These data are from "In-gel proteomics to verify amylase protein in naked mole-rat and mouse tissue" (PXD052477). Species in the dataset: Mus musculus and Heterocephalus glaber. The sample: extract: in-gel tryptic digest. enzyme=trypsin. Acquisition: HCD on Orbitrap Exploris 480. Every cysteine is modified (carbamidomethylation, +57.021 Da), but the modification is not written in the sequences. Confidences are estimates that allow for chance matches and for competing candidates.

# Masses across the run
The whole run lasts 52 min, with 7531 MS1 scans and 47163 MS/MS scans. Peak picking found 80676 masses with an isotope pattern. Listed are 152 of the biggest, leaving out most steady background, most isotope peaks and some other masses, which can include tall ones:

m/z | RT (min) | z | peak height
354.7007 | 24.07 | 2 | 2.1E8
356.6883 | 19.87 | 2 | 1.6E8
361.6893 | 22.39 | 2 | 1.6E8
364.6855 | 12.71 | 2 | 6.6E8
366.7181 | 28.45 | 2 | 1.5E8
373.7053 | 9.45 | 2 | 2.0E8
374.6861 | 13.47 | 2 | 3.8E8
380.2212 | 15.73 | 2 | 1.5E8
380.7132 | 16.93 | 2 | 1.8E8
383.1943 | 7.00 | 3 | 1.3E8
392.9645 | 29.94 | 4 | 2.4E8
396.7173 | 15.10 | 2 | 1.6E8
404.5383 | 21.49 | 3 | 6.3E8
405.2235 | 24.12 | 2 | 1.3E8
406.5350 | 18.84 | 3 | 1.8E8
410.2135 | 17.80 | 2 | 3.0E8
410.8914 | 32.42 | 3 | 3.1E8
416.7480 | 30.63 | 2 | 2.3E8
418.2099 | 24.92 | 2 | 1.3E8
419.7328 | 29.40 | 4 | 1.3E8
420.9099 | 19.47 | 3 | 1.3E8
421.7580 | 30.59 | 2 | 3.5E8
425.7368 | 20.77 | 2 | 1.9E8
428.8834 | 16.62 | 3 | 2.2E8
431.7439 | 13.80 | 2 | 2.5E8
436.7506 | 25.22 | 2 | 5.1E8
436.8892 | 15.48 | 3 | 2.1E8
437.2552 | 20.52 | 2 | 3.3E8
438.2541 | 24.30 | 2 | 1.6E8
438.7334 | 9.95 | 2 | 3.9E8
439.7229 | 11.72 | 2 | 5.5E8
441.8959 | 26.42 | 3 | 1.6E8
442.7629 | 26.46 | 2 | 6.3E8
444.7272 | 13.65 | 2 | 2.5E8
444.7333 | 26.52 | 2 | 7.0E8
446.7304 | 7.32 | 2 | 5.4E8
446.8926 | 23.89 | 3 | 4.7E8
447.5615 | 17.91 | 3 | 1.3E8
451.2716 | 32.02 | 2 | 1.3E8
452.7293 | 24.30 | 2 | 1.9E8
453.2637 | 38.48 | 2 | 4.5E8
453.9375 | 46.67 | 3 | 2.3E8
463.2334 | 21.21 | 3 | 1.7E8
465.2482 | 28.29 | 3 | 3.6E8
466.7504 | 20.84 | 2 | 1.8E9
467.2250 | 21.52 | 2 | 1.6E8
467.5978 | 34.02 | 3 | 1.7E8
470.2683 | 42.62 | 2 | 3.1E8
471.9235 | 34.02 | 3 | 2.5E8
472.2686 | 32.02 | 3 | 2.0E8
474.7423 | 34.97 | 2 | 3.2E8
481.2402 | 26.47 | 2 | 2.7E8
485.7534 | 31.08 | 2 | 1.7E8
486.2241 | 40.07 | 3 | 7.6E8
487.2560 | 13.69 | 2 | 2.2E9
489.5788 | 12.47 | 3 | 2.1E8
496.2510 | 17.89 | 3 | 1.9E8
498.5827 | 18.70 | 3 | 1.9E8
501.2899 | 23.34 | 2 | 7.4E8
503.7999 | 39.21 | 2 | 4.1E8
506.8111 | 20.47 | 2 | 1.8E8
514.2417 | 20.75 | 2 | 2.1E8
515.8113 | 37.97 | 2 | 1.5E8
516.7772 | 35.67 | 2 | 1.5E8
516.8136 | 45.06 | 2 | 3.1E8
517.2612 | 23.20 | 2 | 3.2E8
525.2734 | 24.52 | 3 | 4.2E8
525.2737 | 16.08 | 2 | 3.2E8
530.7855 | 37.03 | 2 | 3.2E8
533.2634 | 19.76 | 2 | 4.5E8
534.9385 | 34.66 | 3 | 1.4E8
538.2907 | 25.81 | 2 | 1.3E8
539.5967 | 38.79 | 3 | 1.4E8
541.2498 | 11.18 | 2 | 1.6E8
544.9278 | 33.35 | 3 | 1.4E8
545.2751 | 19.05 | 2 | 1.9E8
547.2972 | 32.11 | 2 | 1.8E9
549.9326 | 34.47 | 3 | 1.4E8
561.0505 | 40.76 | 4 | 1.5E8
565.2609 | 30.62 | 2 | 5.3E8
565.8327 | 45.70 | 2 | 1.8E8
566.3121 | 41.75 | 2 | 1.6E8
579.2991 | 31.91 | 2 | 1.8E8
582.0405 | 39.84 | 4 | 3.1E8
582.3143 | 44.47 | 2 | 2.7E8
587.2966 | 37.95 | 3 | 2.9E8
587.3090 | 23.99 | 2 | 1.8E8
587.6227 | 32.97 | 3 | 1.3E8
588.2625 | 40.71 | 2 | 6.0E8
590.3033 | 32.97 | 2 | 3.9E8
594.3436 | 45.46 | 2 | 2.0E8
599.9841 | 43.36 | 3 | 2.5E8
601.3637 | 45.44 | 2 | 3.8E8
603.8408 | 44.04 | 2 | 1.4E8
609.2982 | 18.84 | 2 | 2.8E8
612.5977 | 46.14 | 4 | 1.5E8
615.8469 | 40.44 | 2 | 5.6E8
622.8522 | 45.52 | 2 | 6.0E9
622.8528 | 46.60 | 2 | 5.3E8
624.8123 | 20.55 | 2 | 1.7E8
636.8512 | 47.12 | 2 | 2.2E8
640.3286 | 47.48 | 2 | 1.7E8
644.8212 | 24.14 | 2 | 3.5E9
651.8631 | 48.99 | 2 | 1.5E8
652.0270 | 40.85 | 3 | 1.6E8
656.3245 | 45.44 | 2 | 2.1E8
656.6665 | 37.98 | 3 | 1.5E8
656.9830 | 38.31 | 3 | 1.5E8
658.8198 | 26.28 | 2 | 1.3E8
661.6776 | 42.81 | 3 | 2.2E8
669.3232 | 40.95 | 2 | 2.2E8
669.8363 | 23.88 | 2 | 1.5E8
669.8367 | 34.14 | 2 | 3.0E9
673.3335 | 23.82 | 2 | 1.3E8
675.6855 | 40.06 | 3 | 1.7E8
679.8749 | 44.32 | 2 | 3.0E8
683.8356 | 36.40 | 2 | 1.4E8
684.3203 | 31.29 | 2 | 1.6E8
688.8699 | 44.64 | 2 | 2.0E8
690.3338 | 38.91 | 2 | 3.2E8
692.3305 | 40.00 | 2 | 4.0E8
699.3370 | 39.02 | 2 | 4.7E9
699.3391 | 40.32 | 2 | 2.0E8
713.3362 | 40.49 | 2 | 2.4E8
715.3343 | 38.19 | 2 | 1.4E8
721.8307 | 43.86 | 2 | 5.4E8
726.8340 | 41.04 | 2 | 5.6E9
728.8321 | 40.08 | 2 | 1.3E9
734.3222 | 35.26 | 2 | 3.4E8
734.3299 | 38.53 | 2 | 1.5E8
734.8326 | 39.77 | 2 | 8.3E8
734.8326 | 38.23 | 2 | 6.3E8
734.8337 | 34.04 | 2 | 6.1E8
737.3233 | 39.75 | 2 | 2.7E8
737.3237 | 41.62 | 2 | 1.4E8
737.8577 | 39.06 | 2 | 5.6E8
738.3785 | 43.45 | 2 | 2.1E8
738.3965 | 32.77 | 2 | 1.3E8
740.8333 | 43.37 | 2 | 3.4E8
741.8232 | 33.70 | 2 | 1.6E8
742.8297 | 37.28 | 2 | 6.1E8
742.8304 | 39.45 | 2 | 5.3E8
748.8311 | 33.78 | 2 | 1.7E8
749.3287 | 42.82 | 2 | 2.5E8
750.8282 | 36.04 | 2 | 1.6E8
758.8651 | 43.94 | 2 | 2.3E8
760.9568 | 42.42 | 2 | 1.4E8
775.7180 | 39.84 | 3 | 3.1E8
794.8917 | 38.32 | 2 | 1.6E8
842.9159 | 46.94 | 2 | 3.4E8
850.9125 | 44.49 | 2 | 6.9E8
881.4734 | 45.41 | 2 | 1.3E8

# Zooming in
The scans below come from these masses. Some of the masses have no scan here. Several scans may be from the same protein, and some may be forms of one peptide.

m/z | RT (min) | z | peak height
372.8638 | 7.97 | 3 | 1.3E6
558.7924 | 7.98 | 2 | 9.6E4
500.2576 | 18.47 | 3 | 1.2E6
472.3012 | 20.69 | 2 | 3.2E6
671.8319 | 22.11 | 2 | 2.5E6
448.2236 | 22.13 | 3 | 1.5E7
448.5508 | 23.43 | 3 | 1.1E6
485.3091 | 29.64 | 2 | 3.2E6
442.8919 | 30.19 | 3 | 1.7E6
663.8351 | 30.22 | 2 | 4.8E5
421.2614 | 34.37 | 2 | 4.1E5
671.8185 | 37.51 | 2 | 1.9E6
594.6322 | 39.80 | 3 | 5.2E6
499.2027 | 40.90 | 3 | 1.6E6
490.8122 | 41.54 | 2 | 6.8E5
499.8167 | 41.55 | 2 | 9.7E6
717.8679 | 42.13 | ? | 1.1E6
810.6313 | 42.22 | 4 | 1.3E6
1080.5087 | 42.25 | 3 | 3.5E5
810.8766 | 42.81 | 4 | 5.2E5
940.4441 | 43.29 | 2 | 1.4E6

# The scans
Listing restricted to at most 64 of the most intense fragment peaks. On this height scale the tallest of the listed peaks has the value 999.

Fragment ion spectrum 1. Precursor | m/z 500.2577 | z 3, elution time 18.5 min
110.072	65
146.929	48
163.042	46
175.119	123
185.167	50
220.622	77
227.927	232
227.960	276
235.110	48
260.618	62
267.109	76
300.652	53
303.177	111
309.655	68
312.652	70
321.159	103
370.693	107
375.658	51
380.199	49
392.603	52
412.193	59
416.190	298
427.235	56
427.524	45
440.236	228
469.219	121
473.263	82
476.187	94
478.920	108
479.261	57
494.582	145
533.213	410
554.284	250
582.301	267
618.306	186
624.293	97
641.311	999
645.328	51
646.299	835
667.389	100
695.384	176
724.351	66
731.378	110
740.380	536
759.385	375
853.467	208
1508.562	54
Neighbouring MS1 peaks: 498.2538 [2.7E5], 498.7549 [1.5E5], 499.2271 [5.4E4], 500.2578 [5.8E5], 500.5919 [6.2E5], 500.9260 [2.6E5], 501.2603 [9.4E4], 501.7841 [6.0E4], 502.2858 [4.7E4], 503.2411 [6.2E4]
Putative IDs:
- RGM[Oxidation]DGILVSNHGAR (99%)
Protein: (S)-2-hydroxy-acid oxidase (Hao1, A0AAX6P0C9, Heterocephalus glaber)
What each peak is: 110.072 is imm. H | 175.119 is y1 | 220.622 is y4 2+ | 267.109 is b5 2+ | 303.177 is y3 | 321.159 is y6 2+ | 370.693 is y7 2+ | 380.199 is b7 2+ | 412.193 is b4-CH4SO | 427.235 is y8 2+ | 440.236 is y4 | 469.219 is b5-CH4SO | 476.187 is b4 | 478.920 is precursor-CH4SO 3+ | 494.582 is precursor-NH3 3+ | 533.213 is b5 | 554.284 is y5 | 582.301 is b6-CH4SO | 618.306 is b12-H2O 2+ | 624.293 is y6-NH3 | 641.311 is y6 | 646.299 is b6 | 695.384 is b7-CH4SO | 740.380 is y7 | 759.385 is b7 | 853.467 is y8

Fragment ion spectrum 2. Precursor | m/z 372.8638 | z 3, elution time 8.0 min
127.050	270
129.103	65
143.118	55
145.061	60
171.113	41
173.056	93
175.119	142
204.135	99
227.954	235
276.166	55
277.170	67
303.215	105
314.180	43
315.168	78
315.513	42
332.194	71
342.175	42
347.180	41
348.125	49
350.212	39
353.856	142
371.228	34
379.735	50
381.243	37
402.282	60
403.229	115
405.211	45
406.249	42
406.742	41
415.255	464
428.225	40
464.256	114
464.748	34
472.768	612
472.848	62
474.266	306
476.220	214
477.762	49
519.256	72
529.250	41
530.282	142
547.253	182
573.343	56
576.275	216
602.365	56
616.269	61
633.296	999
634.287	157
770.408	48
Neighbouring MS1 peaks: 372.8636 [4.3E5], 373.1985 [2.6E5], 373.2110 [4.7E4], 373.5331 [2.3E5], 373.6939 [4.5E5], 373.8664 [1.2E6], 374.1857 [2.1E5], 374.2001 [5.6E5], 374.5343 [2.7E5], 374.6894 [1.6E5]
Putative IDs:
- GDDAREAVKR (99%)
Protein: (S)-2-hydroxy-acid oxidase (Hao1, A0AAX6P0C9, Heterocephalus glaber)
What each peak is: 145.061 is a2 | 173.056 is b2 | 175.119 is y1 | 277.170 is y7 3+ | 303.215 is y2 | 315.513 is y8 3+ | 353.856 is y9 3+ | 379.735 is y6 2+ | 402.282 is y3 | 406.249 is y7-H2O 2+ | 406.742 is y7-NH3 2+ | 415.255 is y7 2+ | 428.225 is int. AREA | 464.256 is y8-NH3 2+ | 472.768 is y8 2+ | 530.282 is y9 2+ | 602.365 is y5

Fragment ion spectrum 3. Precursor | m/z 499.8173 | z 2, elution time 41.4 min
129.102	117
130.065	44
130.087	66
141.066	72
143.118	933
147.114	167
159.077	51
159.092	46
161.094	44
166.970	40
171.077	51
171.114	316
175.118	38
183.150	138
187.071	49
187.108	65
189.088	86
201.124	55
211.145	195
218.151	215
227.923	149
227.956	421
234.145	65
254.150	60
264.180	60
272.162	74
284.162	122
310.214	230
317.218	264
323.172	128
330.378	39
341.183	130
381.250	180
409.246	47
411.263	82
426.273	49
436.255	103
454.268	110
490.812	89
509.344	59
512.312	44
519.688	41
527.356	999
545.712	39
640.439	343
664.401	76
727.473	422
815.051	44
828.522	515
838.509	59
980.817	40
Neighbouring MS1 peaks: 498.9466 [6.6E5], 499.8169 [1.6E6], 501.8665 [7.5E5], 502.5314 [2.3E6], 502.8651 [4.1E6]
Putative IDs:
- GLTSLPIVAK (99%)
Protein: (S)-2-hydroxy-acid oxidase (Hao1, A0AAX6P0C9, Heterocephalus glaber)
What each peak is: 129.102 is y1-H2O | 130.087 is y1-NH3 | 143.118 is a2 | 147.114 is y1 | 161.094 is int. TS-CO | 171.077 is int. TS-H2O | 171.114 is b2 | 183.150 is int. LP-CO | 189.088 is int. TS | 201.124 is y2-NH3 | 211.145 is int. LP | 218.151 is y2 | 254.150 is b3-H2O | 264.180 is y5 2+ | 272.162 is b3 | 310.214 is int. PIV | 317.218 is y3 | 341.183 is b4-H2O | 381.250 is int. PIVA | 411.263 is int. SLPI | 454.268 is b5-H2O | 490.812 is precursor-H2O 2+ | 527.356 is y5 | 640.439 is y6 | 664.401 is b7-H2O | 727.473 is y7 | 828.522 is y8

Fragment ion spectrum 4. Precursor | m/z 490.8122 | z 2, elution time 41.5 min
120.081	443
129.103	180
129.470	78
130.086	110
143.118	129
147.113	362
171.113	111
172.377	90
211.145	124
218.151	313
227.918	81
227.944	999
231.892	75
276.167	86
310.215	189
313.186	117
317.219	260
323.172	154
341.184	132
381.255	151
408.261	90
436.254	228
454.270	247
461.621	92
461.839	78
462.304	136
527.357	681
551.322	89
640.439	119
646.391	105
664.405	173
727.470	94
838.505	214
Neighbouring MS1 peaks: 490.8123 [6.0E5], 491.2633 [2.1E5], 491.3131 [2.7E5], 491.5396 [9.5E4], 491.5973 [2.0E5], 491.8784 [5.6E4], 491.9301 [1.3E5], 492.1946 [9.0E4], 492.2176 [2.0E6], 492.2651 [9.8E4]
Against scan 3, the neutral mass is about 18.01 Da lighter. Shared peaks include scan 3's b2, y1, y2, y3, y5, y6 and y7.
Putative IDs:
- GLT[Dehydrated]SLPIVAK (85%)
Protein: (S)-2-hydroxy-acid oxidase (Hao1, A0AAX6P0C9, Heterocephalus glaber)
What each peak is: 129.103 is y1-H2O | 130.086 is y1-NH3 | 143.118 is a2 | 147.113 is y1 | 171.113 is b2 | 211.145 is int. LP | 218.151 is y2 | 310.215 is int. PIV | 313.186 is a4 | 317.219 is y3 | 323.172 is b4-H2O | 341.184 is b4 | 436.254 is b5-H2O | 454.270 is b5 | 462.304 is y9 2+ | 527.357 is y5 | 551.322 is b6 | 640.439 is y6 | 646.391 is b7-H2O | 664.405 is b7 | 727.470 is y7

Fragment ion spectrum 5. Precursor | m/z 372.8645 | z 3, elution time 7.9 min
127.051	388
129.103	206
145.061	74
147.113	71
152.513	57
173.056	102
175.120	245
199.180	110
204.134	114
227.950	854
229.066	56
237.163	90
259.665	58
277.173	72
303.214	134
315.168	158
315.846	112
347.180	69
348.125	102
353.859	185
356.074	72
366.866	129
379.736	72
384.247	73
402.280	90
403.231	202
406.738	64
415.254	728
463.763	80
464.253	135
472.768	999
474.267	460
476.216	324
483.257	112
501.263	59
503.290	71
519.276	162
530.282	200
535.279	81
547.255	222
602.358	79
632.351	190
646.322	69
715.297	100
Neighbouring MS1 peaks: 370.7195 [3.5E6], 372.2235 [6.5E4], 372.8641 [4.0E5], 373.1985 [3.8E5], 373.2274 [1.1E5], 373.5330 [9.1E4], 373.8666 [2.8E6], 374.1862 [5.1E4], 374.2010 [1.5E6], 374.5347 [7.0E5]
Same precursor as scan 2 and at about the same time. The peaks in common include scan 2's y3, y5, y6 2+, y7 2+, y7 3+, y8 2+, y9 2+ and y9 3+.
Putative IDs:
- GDDAREAVKR (99%)
Protein: (S)-2-hydroxy-acid oxidase (Hao1, A0AAX6P0C9, Heterocephalus glaber)
What each peak is: 145.061 is a2 | 173.056 is b2 | 175.120 is y1 | 237.163 is y4 2+ | 277.173 is y7 3+ | 303.214 is y2 | 353.859 is y9 3+ | 379.736 is y6 2+ | 402.280 is y3 | 406.738 is y7-NH3 2+ | 415.254 is y7 2+ | 463.763 is y8-H2O 2+ | 464.253 is y8-NH3 2+ | 472.768 is y8 2+ | 530.282 is y9 2+ | 602.358 is y5 | 715.297 is b7

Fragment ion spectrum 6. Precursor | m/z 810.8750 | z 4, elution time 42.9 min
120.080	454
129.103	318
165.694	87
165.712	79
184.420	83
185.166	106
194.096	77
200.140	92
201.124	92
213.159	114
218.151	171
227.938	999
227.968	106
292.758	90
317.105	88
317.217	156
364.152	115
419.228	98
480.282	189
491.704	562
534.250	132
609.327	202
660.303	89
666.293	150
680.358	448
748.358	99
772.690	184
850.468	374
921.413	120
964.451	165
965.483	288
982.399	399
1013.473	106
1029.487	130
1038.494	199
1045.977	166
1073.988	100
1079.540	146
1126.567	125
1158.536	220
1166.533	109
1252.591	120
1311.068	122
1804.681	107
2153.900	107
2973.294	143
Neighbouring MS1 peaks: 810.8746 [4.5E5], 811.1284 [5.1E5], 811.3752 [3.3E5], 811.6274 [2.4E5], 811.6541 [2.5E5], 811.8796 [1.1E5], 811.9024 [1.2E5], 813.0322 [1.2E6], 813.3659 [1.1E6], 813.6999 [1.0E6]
Putative IDs:
- M[Oxidation]KNFESNDLAFSAKENFGDNN[Deamidated]GLAEYVAK (90%)
Protein: (S)-2-hydroxy-acid oxidase (Hao1, A0AAX6P0C9, Heterocephalus glaber)
What each peak is: 120.080 is imm. F | 129.103 is y1-H2O | 200.140 is y2-H2O | 201.124 is y2-NH3 | 218.151 is y2 | 317.217 is y3 | 364.152 is int. FES | 419.228 is int. LAFS | 480.282 is y4 | 491.704 is b8 2+ | 609.327 is y5 | 666.293 is b5 | 680.358 is y6 | 850.468 is y8 | 964.451 is y18 2+ | 965.483 is y9 | 982.399 is b8 | 1029.487 is y19-NH3 2+ | 1079.540 is y10 | 1166.533 is b10

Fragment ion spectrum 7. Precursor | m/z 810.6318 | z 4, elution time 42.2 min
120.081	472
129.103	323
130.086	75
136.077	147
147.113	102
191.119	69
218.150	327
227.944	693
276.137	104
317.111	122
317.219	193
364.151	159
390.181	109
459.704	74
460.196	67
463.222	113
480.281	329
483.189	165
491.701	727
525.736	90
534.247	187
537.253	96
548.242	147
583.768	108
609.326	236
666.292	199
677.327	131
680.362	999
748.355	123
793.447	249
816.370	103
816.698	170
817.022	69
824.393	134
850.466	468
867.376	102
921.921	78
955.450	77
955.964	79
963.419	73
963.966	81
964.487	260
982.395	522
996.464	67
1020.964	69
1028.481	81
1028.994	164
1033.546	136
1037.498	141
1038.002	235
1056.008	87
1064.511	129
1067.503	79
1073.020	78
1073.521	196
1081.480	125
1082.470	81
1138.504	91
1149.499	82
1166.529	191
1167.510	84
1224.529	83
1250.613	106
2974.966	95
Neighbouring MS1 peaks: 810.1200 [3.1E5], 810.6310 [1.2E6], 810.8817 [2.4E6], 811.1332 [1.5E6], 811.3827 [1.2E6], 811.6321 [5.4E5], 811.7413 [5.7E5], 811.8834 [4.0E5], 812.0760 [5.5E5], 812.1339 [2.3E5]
Compared with scan 6, this peptide measures about 0.97 Da lighter. Shared peaks include scan 6's b8, b8 2+, y2, y3, y4, y5, y6 and y8. Moved by the same mass, divided by the ion's charge: that scan's y18 2+ to 963.966.
Putative IDs:
- M[Oxidation]KNFESNDLAFSAKENFGDNNGLAEYVAK (99%)
Protein: (S)-2-hydroxy-acid oxidase (Hao1, A0AAX6P0C9, Heterocephalus glaber)
What each peak is: 120.081 is imm. F | 129.103 is y1-H2O | 130.086 is y1-NH3 | 136.077 is imm. Y | 147.113 is y1 | 218.150 is y2 | 276.137 is b2 | 317.111 is int. SND | 317.219 is y3 | 364.151 is int. FES | 390.181 is b3 | 463.222 is int. AEYV | 480.281 is y4 | 483.189 is b8-NH3 2+ | 491.701 is b8 2+ | 537.253 is b4 | 548.242 is b9 2+ | 583.768 is b10 2+ | 609.326 is y5 | 666.292 is b5 | 680.362 is y6 | 793.447 is y7 | 850.466 is y8 | 867.376 is b7 | 921.921 is b16 2+ | 955.450 is y18-NH3 2+ | 963.966 is y18 2+ | 982.395 is b8 | 1028.994 is y19-NH3 2+ | 1037.498 is y19 2+ | 1038.002 is y19 2+ iso1 | 1064.511 is y20-NH3 2+ | 1073.020 is y20 2+ | 1073.521 is y20 2+ iso1 | 1081.480 is b19 2+ | 1138.504 is b20 2+ | 1149.499 is b10-NH3 | 1250.613 is y12

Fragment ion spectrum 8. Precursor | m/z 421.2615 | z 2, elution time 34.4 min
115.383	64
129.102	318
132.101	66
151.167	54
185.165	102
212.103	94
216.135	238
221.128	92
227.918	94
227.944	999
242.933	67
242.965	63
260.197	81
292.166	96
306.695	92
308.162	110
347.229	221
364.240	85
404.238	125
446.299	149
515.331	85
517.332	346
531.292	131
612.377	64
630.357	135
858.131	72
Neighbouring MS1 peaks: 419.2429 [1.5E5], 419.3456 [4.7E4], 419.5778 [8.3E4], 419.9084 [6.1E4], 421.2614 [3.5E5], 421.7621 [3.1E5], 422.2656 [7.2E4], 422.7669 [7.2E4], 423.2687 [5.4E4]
Putative IDs:
- NPLAVSKI (99%)
Protein: (S)-2-hydroxy-acid oxidase (Hao1, A0AAX6P0C9, Heterocephalus glaber)
What each peak is: 132.101 is y1 | 212.103 is b2 | 260.197 is y2 | 308.162 is b3-NH3 | 347.229 is y3 | 364.240 is y7 2+ | 446.299 is y4 | 517.332 is y5

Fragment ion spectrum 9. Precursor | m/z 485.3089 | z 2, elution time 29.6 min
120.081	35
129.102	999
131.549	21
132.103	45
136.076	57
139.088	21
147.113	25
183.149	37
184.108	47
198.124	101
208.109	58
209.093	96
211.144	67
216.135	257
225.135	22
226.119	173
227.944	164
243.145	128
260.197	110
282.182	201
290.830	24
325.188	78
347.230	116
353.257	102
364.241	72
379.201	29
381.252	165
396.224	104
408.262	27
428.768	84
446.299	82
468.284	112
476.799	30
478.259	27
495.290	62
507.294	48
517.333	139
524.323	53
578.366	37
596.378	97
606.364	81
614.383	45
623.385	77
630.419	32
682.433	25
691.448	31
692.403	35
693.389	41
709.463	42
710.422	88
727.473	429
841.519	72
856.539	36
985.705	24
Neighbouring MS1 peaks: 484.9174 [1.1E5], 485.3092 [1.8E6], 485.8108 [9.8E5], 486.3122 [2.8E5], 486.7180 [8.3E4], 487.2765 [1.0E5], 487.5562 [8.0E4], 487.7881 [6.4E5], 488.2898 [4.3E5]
Relative to scan 8, the neutral mass is about 128.09 Da heavier. Shared peaks include that scan's y1, y2, y3, y4, y5 and y7 2+.
Putative IDs:
- KNPLAVSKI (99%)
Protein: (S)-2-hydroxy-acid oxidase (Hao1, A0AAX6P0C9, Heterocephalus glaber)
What each peak is: 132.103 is y1 | 225.135 is b2-H2O | 226.119 is b2-NH3 | 243.145 is b2 | 260.197 is y2 | 282.182 is int. PLA | 325.188 is int. NPL | 347.230 is y3 | 364.241 is y7 2+ | 381.252 is int. PLAV | 396.224 is int. NPLA | 446.299 is y4 | 468.284 is int. PLAVS | 476.799 is precursor-NH3 2+ | 507.294 is b5-NH3 | 517.333 is y5 | 524.323 is b5 | 596.378 is int. PLAVSK | 606.364 is b6-NH3 | 623.385 is b6 | 630.419 is y6 | 692.403 is b7-H2O | 693.389 is b7-NH3 | 709.463 is y7-H2O | 710.422 is b7 | 727.473 is y7 | 841.519 is y8

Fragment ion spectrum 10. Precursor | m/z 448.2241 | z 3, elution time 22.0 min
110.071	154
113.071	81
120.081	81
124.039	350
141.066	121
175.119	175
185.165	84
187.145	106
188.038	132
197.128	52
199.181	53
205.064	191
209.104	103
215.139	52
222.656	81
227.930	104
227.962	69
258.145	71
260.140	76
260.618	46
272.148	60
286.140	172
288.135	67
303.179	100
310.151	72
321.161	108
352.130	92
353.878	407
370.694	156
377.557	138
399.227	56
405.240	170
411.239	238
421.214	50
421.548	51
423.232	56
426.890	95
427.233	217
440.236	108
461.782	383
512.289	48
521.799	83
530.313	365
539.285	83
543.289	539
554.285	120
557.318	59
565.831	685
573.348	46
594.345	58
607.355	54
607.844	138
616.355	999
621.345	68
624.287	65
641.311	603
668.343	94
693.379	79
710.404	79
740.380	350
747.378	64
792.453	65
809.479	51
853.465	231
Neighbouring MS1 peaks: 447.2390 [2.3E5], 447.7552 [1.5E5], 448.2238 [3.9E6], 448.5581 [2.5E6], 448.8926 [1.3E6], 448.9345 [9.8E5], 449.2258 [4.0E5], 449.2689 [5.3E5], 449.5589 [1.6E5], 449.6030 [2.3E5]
Compared with scan 1, the neutral mass is about 156.10 Da lighter. Recurring here: scan 1's y4, y5, y6, y6 2+, y7, y7 2+, y8 and y8 2+.
Putative IDs:
- GM[Oxidation]DGILVSNHGAR (99%)
Protein: (S)-2-hydroxy-acid oxidase (Hao1, A0AAX6P0C9, Heterocephalus glaber)
What each peak is: 110.071 is imm. H | 141.066 is b2-CH4SO | 175.119 is y1 | 205.064 is b2 | 286.140 is int. DGI | 303.179 is y3 | 321.161 is y6 2+ | 370.694 is y7 2+ | 399.227 is int. DGIL | 426.890 is precursor-CH4SO 3+ | 427.233 is y8 2+ | 440.236 is y4 | 512.289 is y10 2+ | 539.285 is b6-CH4SO | 554.285 is y5 | 624.287 is y6-NH3 | 641.311 is y6 | 740.380 is y7 | 853.465 is y8

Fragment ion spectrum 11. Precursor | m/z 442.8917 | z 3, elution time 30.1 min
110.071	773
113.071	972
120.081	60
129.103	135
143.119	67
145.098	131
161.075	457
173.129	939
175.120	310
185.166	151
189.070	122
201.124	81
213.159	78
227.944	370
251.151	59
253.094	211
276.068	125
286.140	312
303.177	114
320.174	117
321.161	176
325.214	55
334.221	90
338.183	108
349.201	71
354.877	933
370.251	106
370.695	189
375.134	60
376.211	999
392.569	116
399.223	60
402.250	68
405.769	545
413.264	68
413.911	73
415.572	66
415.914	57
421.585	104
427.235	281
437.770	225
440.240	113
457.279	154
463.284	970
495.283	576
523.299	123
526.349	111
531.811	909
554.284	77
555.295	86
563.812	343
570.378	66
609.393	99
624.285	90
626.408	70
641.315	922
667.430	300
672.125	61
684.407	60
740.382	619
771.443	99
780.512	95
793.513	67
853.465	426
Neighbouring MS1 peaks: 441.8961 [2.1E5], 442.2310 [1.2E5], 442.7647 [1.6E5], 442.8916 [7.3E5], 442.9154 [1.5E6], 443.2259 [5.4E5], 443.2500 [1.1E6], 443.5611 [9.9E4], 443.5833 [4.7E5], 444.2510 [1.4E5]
Against scan 10, the neutral mass is about 16.00 Da lighter. Recurring here: scan 10's y4, y5, y6, y6 2+, y7, y7 2+, y8 and y8 2+. Shifted by that mass: that scan's b2 to 189.070.
Putative IDs:
- GMDGILVSNHGAR (99%)
Protein: (S)-2-hydroxy-acid oxidase (Hao1, A0AAX6P0C9, Heterocephalus glaber)
What each peak is: 110.071 is imm. H | 161.075 is a2 | 175.120 is y1 | 189.070 is b2 | 286.140 is int. DGI | 303.177 is y3 | 321.161 is y6 2+ | 370.695 is y7 2+ | 399.223 is int. DGIL | 427.235 is y8 2+ | 440.240 is y4 | 554.284 is y5 | 624.285 is y6-NH3 | 641.315 is y6 | 740.382 is y7 | 853.465 is y8

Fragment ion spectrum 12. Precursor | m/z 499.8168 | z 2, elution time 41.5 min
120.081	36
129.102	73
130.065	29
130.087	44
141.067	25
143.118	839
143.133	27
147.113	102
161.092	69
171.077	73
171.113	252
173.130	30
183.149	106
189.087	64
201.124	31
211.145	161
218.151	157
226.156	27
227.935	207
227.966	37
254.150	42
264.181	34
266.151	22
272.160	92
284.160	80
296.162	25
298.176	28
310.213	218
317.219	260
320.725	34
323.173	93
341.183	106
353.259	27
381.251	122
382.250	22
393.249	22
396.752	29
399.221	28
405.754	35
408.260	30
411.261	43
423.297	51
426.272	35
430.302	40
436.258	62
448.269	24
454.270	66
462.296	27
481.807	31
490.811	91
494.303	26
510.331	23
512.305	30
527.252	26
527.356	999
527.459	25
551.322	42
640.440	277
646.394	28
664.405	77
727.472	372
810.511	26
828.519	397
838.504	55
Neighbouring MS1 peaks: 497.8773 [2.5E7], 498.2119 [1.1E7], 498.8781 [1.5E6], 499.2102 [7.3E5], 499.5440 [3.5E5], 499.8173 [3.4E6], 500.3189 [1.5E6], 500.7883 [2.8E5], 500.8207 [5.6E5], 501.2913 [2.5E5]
Same precursor as scan 3 and at about the same time. The peaks in common include that scan's y1, y2, y3, y5, y5 2+, y6, y7 and y8.
Putative IDs:
- GLTSLPIVAK (99%)
Protein: (S)-2-hydroxy-acid oxidase (Hao1, A0AAX6P0C9, Heterocephalus glaber)
What each peak is: 129.102 is y1-H2O | 130.087 is y1-NH3 | 143.118 is a2 | 147.113 is y1 | 161.092 is int. TS-CO | 171.077 is int. TS-H2O | 171.113 is b2 | 183.149 is int. LP-CO | 189.087 is int. TS | 201.124 is y2-NH3 | 211.145 is int. LP | 218.151 is y2 | 254.150 is b3-H2O | 264.181 is y5 2+ | 272.160 is b3 | 298.176 is int. SLP | 310.213 is int. PIV | 317.219 is y3 | 320.725 is y6 2+ | 341.183 is b4-H2O | 381.251 is int. PIVA | 399.221 is int. TSLP | 405.754 is y8-H2O 2+ | 411.261 is int. SLPI | 423.297 is int. LPIV | 430.302 is y4 | 454.270 is b5-H2O | 462.296 is y9-H2O 2+ | 490.811 is precursor-H2O 2+ | 510.331 is y5-NH3 | 527.356 is y5 | 551.322 is b6-H2O | 640.440 is y6 | 664.405 is b7-H2O | 727.472 is y7 | 810.511 is y8-H2O | 828.519 is y8

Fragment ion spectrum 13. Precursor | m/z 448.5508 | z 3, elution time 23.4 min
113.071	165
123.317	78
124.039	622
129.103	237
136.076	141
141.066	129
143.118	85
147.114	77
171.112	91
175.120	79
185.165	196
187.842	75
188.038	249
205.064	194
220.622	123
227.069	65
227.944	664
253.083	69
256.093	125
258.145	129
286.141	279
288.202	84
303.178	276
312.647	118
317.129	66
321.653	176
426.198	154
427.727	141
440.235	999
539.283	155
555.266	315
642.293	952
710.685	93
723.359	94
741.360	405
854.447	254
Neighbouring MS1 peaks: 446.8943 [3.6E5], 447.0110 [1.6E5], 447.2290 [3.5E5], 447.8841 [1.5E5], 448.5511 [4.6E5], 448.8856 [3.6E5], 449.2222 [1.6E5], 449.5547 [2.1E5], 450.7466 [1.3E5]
Compared with scan 10, this peptide measures about 0.98 Da heavier. Recurring here: that scan's b2, y1, y3 and y4. Moved by the same mass, divided by the ion's charge: scan 10's y5 to 555.266, y6 to 642.293, y6 2+ to 321.653, y7 to 741.360, y8 to 854.447.
Putative IDs:
- GM[Oxidation]DGILVSN[Deamidated]HGAR (99%)
Protein: (S)-2-hydroxy-acid oxidase (Hao1, A0AAX6P0C9, Heterocephalus glaber)
What each peak is: 141.066 is b2-CH4SO | 143.118 is int. GI-CO | 171.112 is int. GI | 175.120 is y1 | 205.064 is b2 | 220.622 is y4 2+ | 256.093 is b3-CH4SO | 286.141 is int. DGI | 303.178 is y3 | 312.647 is y6-H2O 2+ | 321.653 is y6 2+ | 426.198 is b5-CH4SO | 427.727 is y8 2+ | 440.235 is y4 | 539.283 is b6-CH4SO | 555.266 is y5 | 642.293 is y6 | 723.359 is y7-H2O | 741.360 is y7 | 854.447 is y8

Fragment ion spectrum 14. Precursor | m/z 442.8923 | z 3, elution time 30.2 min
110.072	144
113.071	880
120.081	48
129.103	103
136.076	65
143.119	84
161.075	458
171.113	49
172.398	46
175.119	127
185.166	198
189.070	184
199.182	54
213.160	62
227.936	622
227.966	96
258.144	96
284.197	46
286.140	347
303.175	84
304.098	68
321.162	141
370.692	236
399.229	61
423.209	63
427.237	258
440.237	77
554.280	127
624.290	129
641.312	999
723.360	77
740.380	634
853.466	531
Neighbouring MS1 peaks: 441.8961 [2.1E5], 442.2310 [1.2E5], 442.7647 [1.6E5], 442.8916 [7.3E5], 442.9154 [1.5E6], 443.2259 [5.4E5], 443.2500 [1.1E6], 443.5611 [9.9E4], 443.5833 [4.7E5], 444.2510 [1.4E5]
The same precursor as scan 11 and at about the same time. Recurring here: that scan's y4, y5, y6, y6 2+, y7, y7 2+, y8 and y8 2+.
Putative IDs:
- GMDGILVSNHGAR (99%)
Protein: (S)-2-hydroxy-acid oxidase (Hao1, A0AAX6P0C9, Heterocephalus glaber)
What each peak is: 110.072 is imm. H | 143.119 is int. GI-CO | 161.075 is a2 | 171.113 is int. GI | 175.119 is y1 | 185.166 is int. LV-CO | 189.070 is b2 | 213.160 is int. LV | 284.197 is int. GIL | 286.140 is int. DGI | 303.175 is y3 | 304.098 is b3 | 321.162 is y6 2+ | 370.692 is y7 2+ | 423.209 is y4-NH3 | 427.237 is y8 2+ | 440.237 is y4 | 554.280 is y5 | 624.290 is y6-NH3 | 641.312 is y6 | 723.360 is y7-NH3 | 740.380 is y7 | 853.466 is y8

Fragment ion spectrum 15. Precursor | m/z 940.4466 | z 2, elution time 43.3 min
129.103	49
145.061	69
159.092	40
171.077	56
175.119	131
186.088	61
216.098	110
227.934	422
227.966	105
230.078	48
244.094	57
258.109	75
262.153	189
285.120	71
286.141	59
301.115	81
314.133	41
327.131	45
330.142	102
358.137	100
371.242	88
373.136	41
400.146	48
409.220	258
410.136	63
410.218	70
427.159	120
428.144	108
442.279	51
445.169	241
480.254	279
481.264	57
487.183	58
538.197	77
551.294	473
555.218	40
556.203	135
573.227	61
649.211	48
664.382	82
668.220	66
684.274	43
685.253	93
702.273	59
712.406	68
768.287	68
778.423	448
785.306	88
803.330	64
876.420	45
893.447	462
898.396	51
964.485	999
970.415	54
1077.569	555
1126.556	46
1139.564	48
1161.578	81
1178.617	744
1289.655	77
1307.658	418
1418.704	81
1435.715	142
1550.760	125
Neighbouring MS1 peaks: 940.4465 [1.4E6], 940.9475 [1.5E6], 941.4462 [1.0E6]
Putative IDs:
- SGANDQETLADNIAAFSR (99%)
Protein: (S)-2-hydroxy-acid oxidase (Hao1, A0AAX6P0C9, Heterocephalus glaber)
What each peak is: 145.061 is b2 | 175.119 is y1 | 186.088 is int. AN | 216.098 is b3 | 230.078 is int. ND | 244.094 is int. DQ | 258.109 is int. QE | 262.153 is y2 | 301.115 is int. AND | 330.142 is b4 | 358.137 is int. NDQ | 373.136 is int. DQE | 409.220 is y3 | 427.159 is b5-H2O | 428.144 is b5-NH3 | 445.169 is b5 | 480.254 is y4 | 551.294 is y5 | 555.218 is b6-H2O | 556.203 is b6-NH3 | 573.227 is b6 | 664.382 is y6 | 685.253 is b7-NH3 | 702.273 is b7 | 778.423 is y7 | 785.306 is b8-H2O | 876.420 is y8-NH3 | 893.447 is y8 | 898.396 is b9-H2O | 964.485 is y9 | 970.415 is b10-NH3 | 1077.569 is y10 | 1161.578 is y11-NH3 | 1178.617 is y11 | 1289.655 is y12-H2O | 1307.658 is y12 | 1418.704 is y13-NH3 | 1435.715 is y13 | 1550.760 is y14

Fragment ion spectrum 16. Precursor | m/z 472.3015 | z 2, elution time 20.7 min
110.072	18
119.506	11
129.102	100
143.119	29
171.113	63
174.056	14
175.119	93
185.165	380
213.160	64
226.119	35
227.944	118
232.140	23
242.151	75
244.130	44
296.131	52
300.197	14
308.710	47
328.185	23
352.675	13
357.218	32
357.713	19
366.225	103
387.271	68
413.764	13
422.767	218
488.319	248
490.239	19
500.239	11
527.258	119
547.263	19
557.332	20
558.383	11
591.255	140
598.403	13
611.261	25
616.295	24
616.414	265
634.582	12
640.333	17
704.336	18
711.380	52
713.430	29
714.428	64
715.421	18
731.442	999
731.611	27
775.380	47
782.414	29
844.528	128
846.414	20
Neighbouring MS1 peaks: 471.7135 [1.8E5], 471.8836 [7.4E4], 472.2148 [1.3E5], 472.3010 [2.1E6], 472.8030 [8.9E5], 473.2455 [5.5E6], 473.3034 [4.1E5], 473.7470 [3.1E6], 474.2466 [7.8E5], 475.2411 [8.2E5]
Putative IDs:
- VIDKTLVR (99%)
Protein: (S)-2-hydroxy-acid oxidase (Hao1, A0AAX6P0C9, Heterocephalus glaber)
What each peak is: 175.119 is y1 | 185.165 is a2 | 213.160 is b2 | 244.130 is int. DK | 308.710 is y5 2+ | 328.185 is b3 | 357.218 is y6-H2O 2+ | 357.713 is y6-NH3 2+ | 366.225 is y6 2+ | 387.271 is y3 | 413.764 is y7-H2O 2+ | 422.767 is y7 2+ | 488.319 is y4 | 557.332 is b5 | 598.403 is y5-H2O | 616.414 is y5 | 713.430 is y6-H2O | 731.442 is y6 | 844.528 is y7

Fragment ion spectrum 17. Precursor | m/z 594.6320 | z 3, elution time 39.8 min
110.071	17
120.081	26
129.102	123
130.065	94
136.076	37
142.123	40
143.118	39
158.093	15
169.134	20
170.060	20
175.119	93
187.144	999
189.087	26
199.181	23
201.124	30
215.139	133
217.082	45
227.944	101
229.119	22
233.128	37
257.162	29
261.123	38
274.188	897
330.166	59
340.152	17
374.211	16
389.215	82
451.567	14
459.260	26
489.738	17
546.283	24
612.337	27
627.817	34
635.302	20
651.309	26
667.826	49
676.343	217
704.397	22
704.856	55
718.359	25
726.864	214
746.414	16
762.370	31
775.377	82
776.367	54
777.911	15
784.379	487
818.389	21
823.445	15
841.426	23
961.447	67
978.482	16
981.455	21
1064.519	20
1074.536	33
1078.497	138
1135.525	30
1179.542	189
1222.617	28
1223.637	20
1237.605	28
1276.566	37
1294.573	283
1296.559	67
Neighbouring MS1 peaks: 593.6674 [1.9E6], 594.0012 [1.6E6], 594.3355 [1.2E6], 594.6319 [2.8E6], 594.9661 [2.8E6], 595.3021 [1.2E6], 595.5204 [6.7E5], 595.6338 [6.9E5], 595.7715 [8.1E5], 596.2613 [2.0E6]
Putative IDs:
- TIDTPYLGNRFDDVR (99%)
Protein: (S)-2-hydroxy-acid oxidase (Hao1, A0AAX6P0C9, Heterocephalus glaber)
What each peak is: 120.081 is imm. F | 136.076 is imm. Y | 158.093 is y1-NH3 | 175.119 is y1 | 187.144 is a2 | 189.087 is int. DT-CO | 201.124 is int. ID-CO | 215.139 is b2 | 217.082 is int. DT | 229.119 is int. ID | 233.128 is int. PY-CO | 257.162 is y2-NH3 | 261.123 is int. PY | 274.188 is y2 | 330.166 is b3 | 374.211 is int. PYL | 389.215 is y3 | 489.738 is y8 2+ | 546.283 is y9 2+ | 627.817 is y10 2+ | 651.309 is y5 | 667.826 is y11-NH3 2+ | 676.343 is y11 2+ | 718.359 is y12-NH3 2+ | 726.864 is y12 2+ | 775.377 is y13-H2O 2+ | 784.379 is y13 2+ | 961.447 is y8-NH3 | 978.482 is y8 | 1074.536 is y9-NH3 | 1237.605 is y10-NH3

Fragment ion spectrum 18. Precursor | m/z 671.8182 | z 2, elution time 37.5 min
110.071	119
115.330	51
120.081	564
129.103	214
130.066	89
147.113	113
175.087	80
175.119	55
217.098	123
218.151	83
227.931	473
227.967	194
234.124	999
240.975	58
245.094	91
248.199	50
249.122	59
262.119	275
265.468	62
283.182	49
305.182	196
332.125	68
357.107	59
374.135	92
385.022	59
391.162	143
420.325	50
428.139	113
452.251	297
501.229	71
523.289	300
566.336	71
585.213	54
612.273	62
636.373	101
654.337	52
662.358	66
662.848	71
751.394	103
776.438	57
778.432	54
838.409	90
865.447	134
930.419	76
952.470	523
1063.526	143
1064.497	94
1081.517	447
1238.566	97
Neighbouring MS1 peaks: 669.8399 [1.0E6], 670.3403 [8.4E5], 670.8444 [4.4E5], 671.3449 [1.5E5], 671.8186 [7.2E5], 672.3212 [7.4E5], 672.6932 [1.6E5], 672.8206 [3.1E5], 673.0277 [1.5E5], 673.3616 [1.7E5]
Putative IDs:
- NFESNDLAFSAK (99%)
Protein: (S)-2-hydroxy-acid oxidase (Hao1, A0AAX6P0C9, Heterocephalus glaber)
What each peak is: 120.081 is imm. F | 129.103 is y1-H2O | 147.113 is y1 | 218.151 is y2 | 234.124 is a2 | 245.094 is b2-NH3 | 262.119 is b2 | 305.182 is y3 | 374.135 is b3-NH3 | 391.162 is b3 | 452.251 is y4 | 523.289 is y5 | 636.373 is y6 | 751.394 is y7 | 865.447 is y8 | 952.470 is y9 | 1064.497 is y10-NH3 | 1081.517 is y10

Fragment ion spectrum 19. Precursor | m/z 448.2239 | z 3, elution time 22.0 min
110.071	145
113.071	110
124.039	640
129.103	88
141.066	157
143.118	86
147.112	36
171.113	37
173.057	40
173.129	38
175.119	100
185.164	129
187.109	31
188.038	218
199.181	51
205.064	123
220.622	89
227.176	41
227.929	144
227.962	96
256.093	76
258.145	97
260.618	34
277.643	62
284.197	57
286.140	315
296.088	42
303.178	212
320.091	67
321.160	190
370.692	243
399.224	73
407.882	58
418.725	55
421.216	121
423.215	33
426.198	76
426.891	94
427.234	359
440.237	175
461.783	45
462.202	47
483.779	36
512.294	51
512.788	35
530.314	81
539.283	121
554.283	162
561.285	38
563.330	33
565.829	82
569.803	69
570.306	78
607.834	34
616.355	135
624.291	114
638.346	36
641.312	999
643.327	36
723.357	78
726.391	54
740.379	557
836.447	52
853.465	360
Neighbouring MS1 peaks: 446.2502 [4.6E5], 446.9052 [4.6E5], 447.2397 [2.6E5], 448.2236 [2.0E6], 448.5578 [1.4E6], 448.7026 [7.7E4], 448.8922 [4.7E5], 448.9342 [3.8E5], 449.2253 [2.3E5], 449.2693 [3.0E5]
The same precursor as scan 10 and at about the same time. Shared peaks include that scan's y5, y6, y6 2+, y7, y7 2+, y8, y8 2+ and y10 2+.
Putative IDs:
- GM[Oxidation]DGILVSNHGAR (99%)
Protein: (S)-2-hydroxy-acid oxidase (Hao1, A0AAX6P0C9, Heterocephalus glaber)
What each peak is: 110.071 is imm. H | 141.066 is b2-CH4SO | 143.118 is int. GI-CO | 171.113 is int. GI | 173.057 is int. DG | 175.119 is y1 | 187.109 is int. VS | 199.181 is int. IL-CO | 205.064 is b2 | 220.622 is y4 2+ | 227.176 is int. IL | 256.093 is b3-CH4SO | 277.643 is y5 2+ | 284.197 is int. GIL | 286.140 is int. DGI | 303.178 is y3 | 320.091 is b3 | 321.160 is y6 2+ | 370.692 is y7 2+ | 399.224 is int. DGIL | 418.725 is y8-NH3 2+ | 423.215 is y4-NH3 | 426.198 is b5-CH4SO | 426.891 is precursor-CH4SO 3+ | 427.234 is y8 2+ | 440.237 is y4 | 483.779 is y9 2+ | 512.294 is y10 2+ | 539.283 is b6-CH4SO | 554.283 is y5 | 561.285 is y11-NH3 2+ | 569.803 is y11 2+ | 570.306 is y11 2+ iso1 | 624.291 is y6-NH3 | 641.312 is y6 | 643.327 is y12 2+ | 723.357 is y7-NH3 | 740.379 is y7 | 836.447 is y8-NH3 | 853.465 is y8

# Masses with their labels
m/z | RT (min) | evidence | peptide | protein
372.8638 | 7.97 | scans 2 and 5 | GDDAREAVKR | Hao1
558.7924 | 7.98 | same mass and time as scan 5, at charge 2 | GDDAREAVKR | Hao1
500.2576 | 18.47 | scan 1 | RGM[Oxidation]DGILVSNHGAR | Hao1
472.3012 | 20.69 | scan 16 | VIDKTLVR | Hao1
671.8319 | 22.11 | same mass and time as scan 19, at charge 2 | GM[Oxidation]DGILVSNHGAR | Hao1
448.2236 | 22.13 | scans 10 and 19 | GM[Oxidation]DGILVSNHGAR | Hao1
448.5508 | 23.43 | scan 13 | GM[Oxidation]DGILVSN[Deamidated]HGAR | Hao1
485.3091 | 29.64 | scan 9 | KNPLAVSKI | Hao1
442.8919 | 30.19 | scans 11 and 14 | GMDGILVSNHGAR | Hao1
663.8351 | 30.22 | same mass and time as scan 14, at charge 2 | GMDGILVSNHGAR | Hao1
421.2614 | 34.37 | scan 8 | NPLAVSKI | Hao1
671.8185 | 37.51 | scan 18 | NFESNDLAFSAK | Hao1
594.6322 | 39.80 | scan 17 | TIDTPYLGNRFDDVR | Hao1
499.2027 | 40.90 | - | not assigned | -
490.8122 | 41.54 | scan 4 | GLT[Dehydrated]SLPIVAK | Hao1
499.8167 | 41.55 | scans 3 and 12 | GLTSLPIVAK | Hao1
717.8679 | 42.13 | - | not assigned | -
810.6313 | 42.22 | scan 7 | M[Oxidation]KNFESNDLAFSAKENFGDNNGLAEYVAK | Hao1
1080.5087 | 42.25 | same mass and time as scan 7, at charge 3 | M[Oxidation]KNFESNDLAFSAKENFGDNNGLAEYVAK | Hao1
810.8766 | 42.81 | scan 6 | M[Oxidation]KNFESNDLAFSAKENFGDNN[Deamidated]GLAEYVAK | Hao1
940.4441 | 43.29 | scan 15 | SGANDQETLADNIAAFSR | Hao1

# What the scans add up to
- Scans 1, 2, 3, 4, 5, 6, 7, 8, 9, 10, 11, 12, 13, 14, 15, 16, 17, 18 and 19: 11 peptides of (S)-2-hydroxy-acid oxidase (Hao1, A0AAX6P0C9, Heterocephalus glaber). These scans cover residues 29-46, 158-172, 183-211, 227-236, 241-263 and 354-370 of its 370 residues.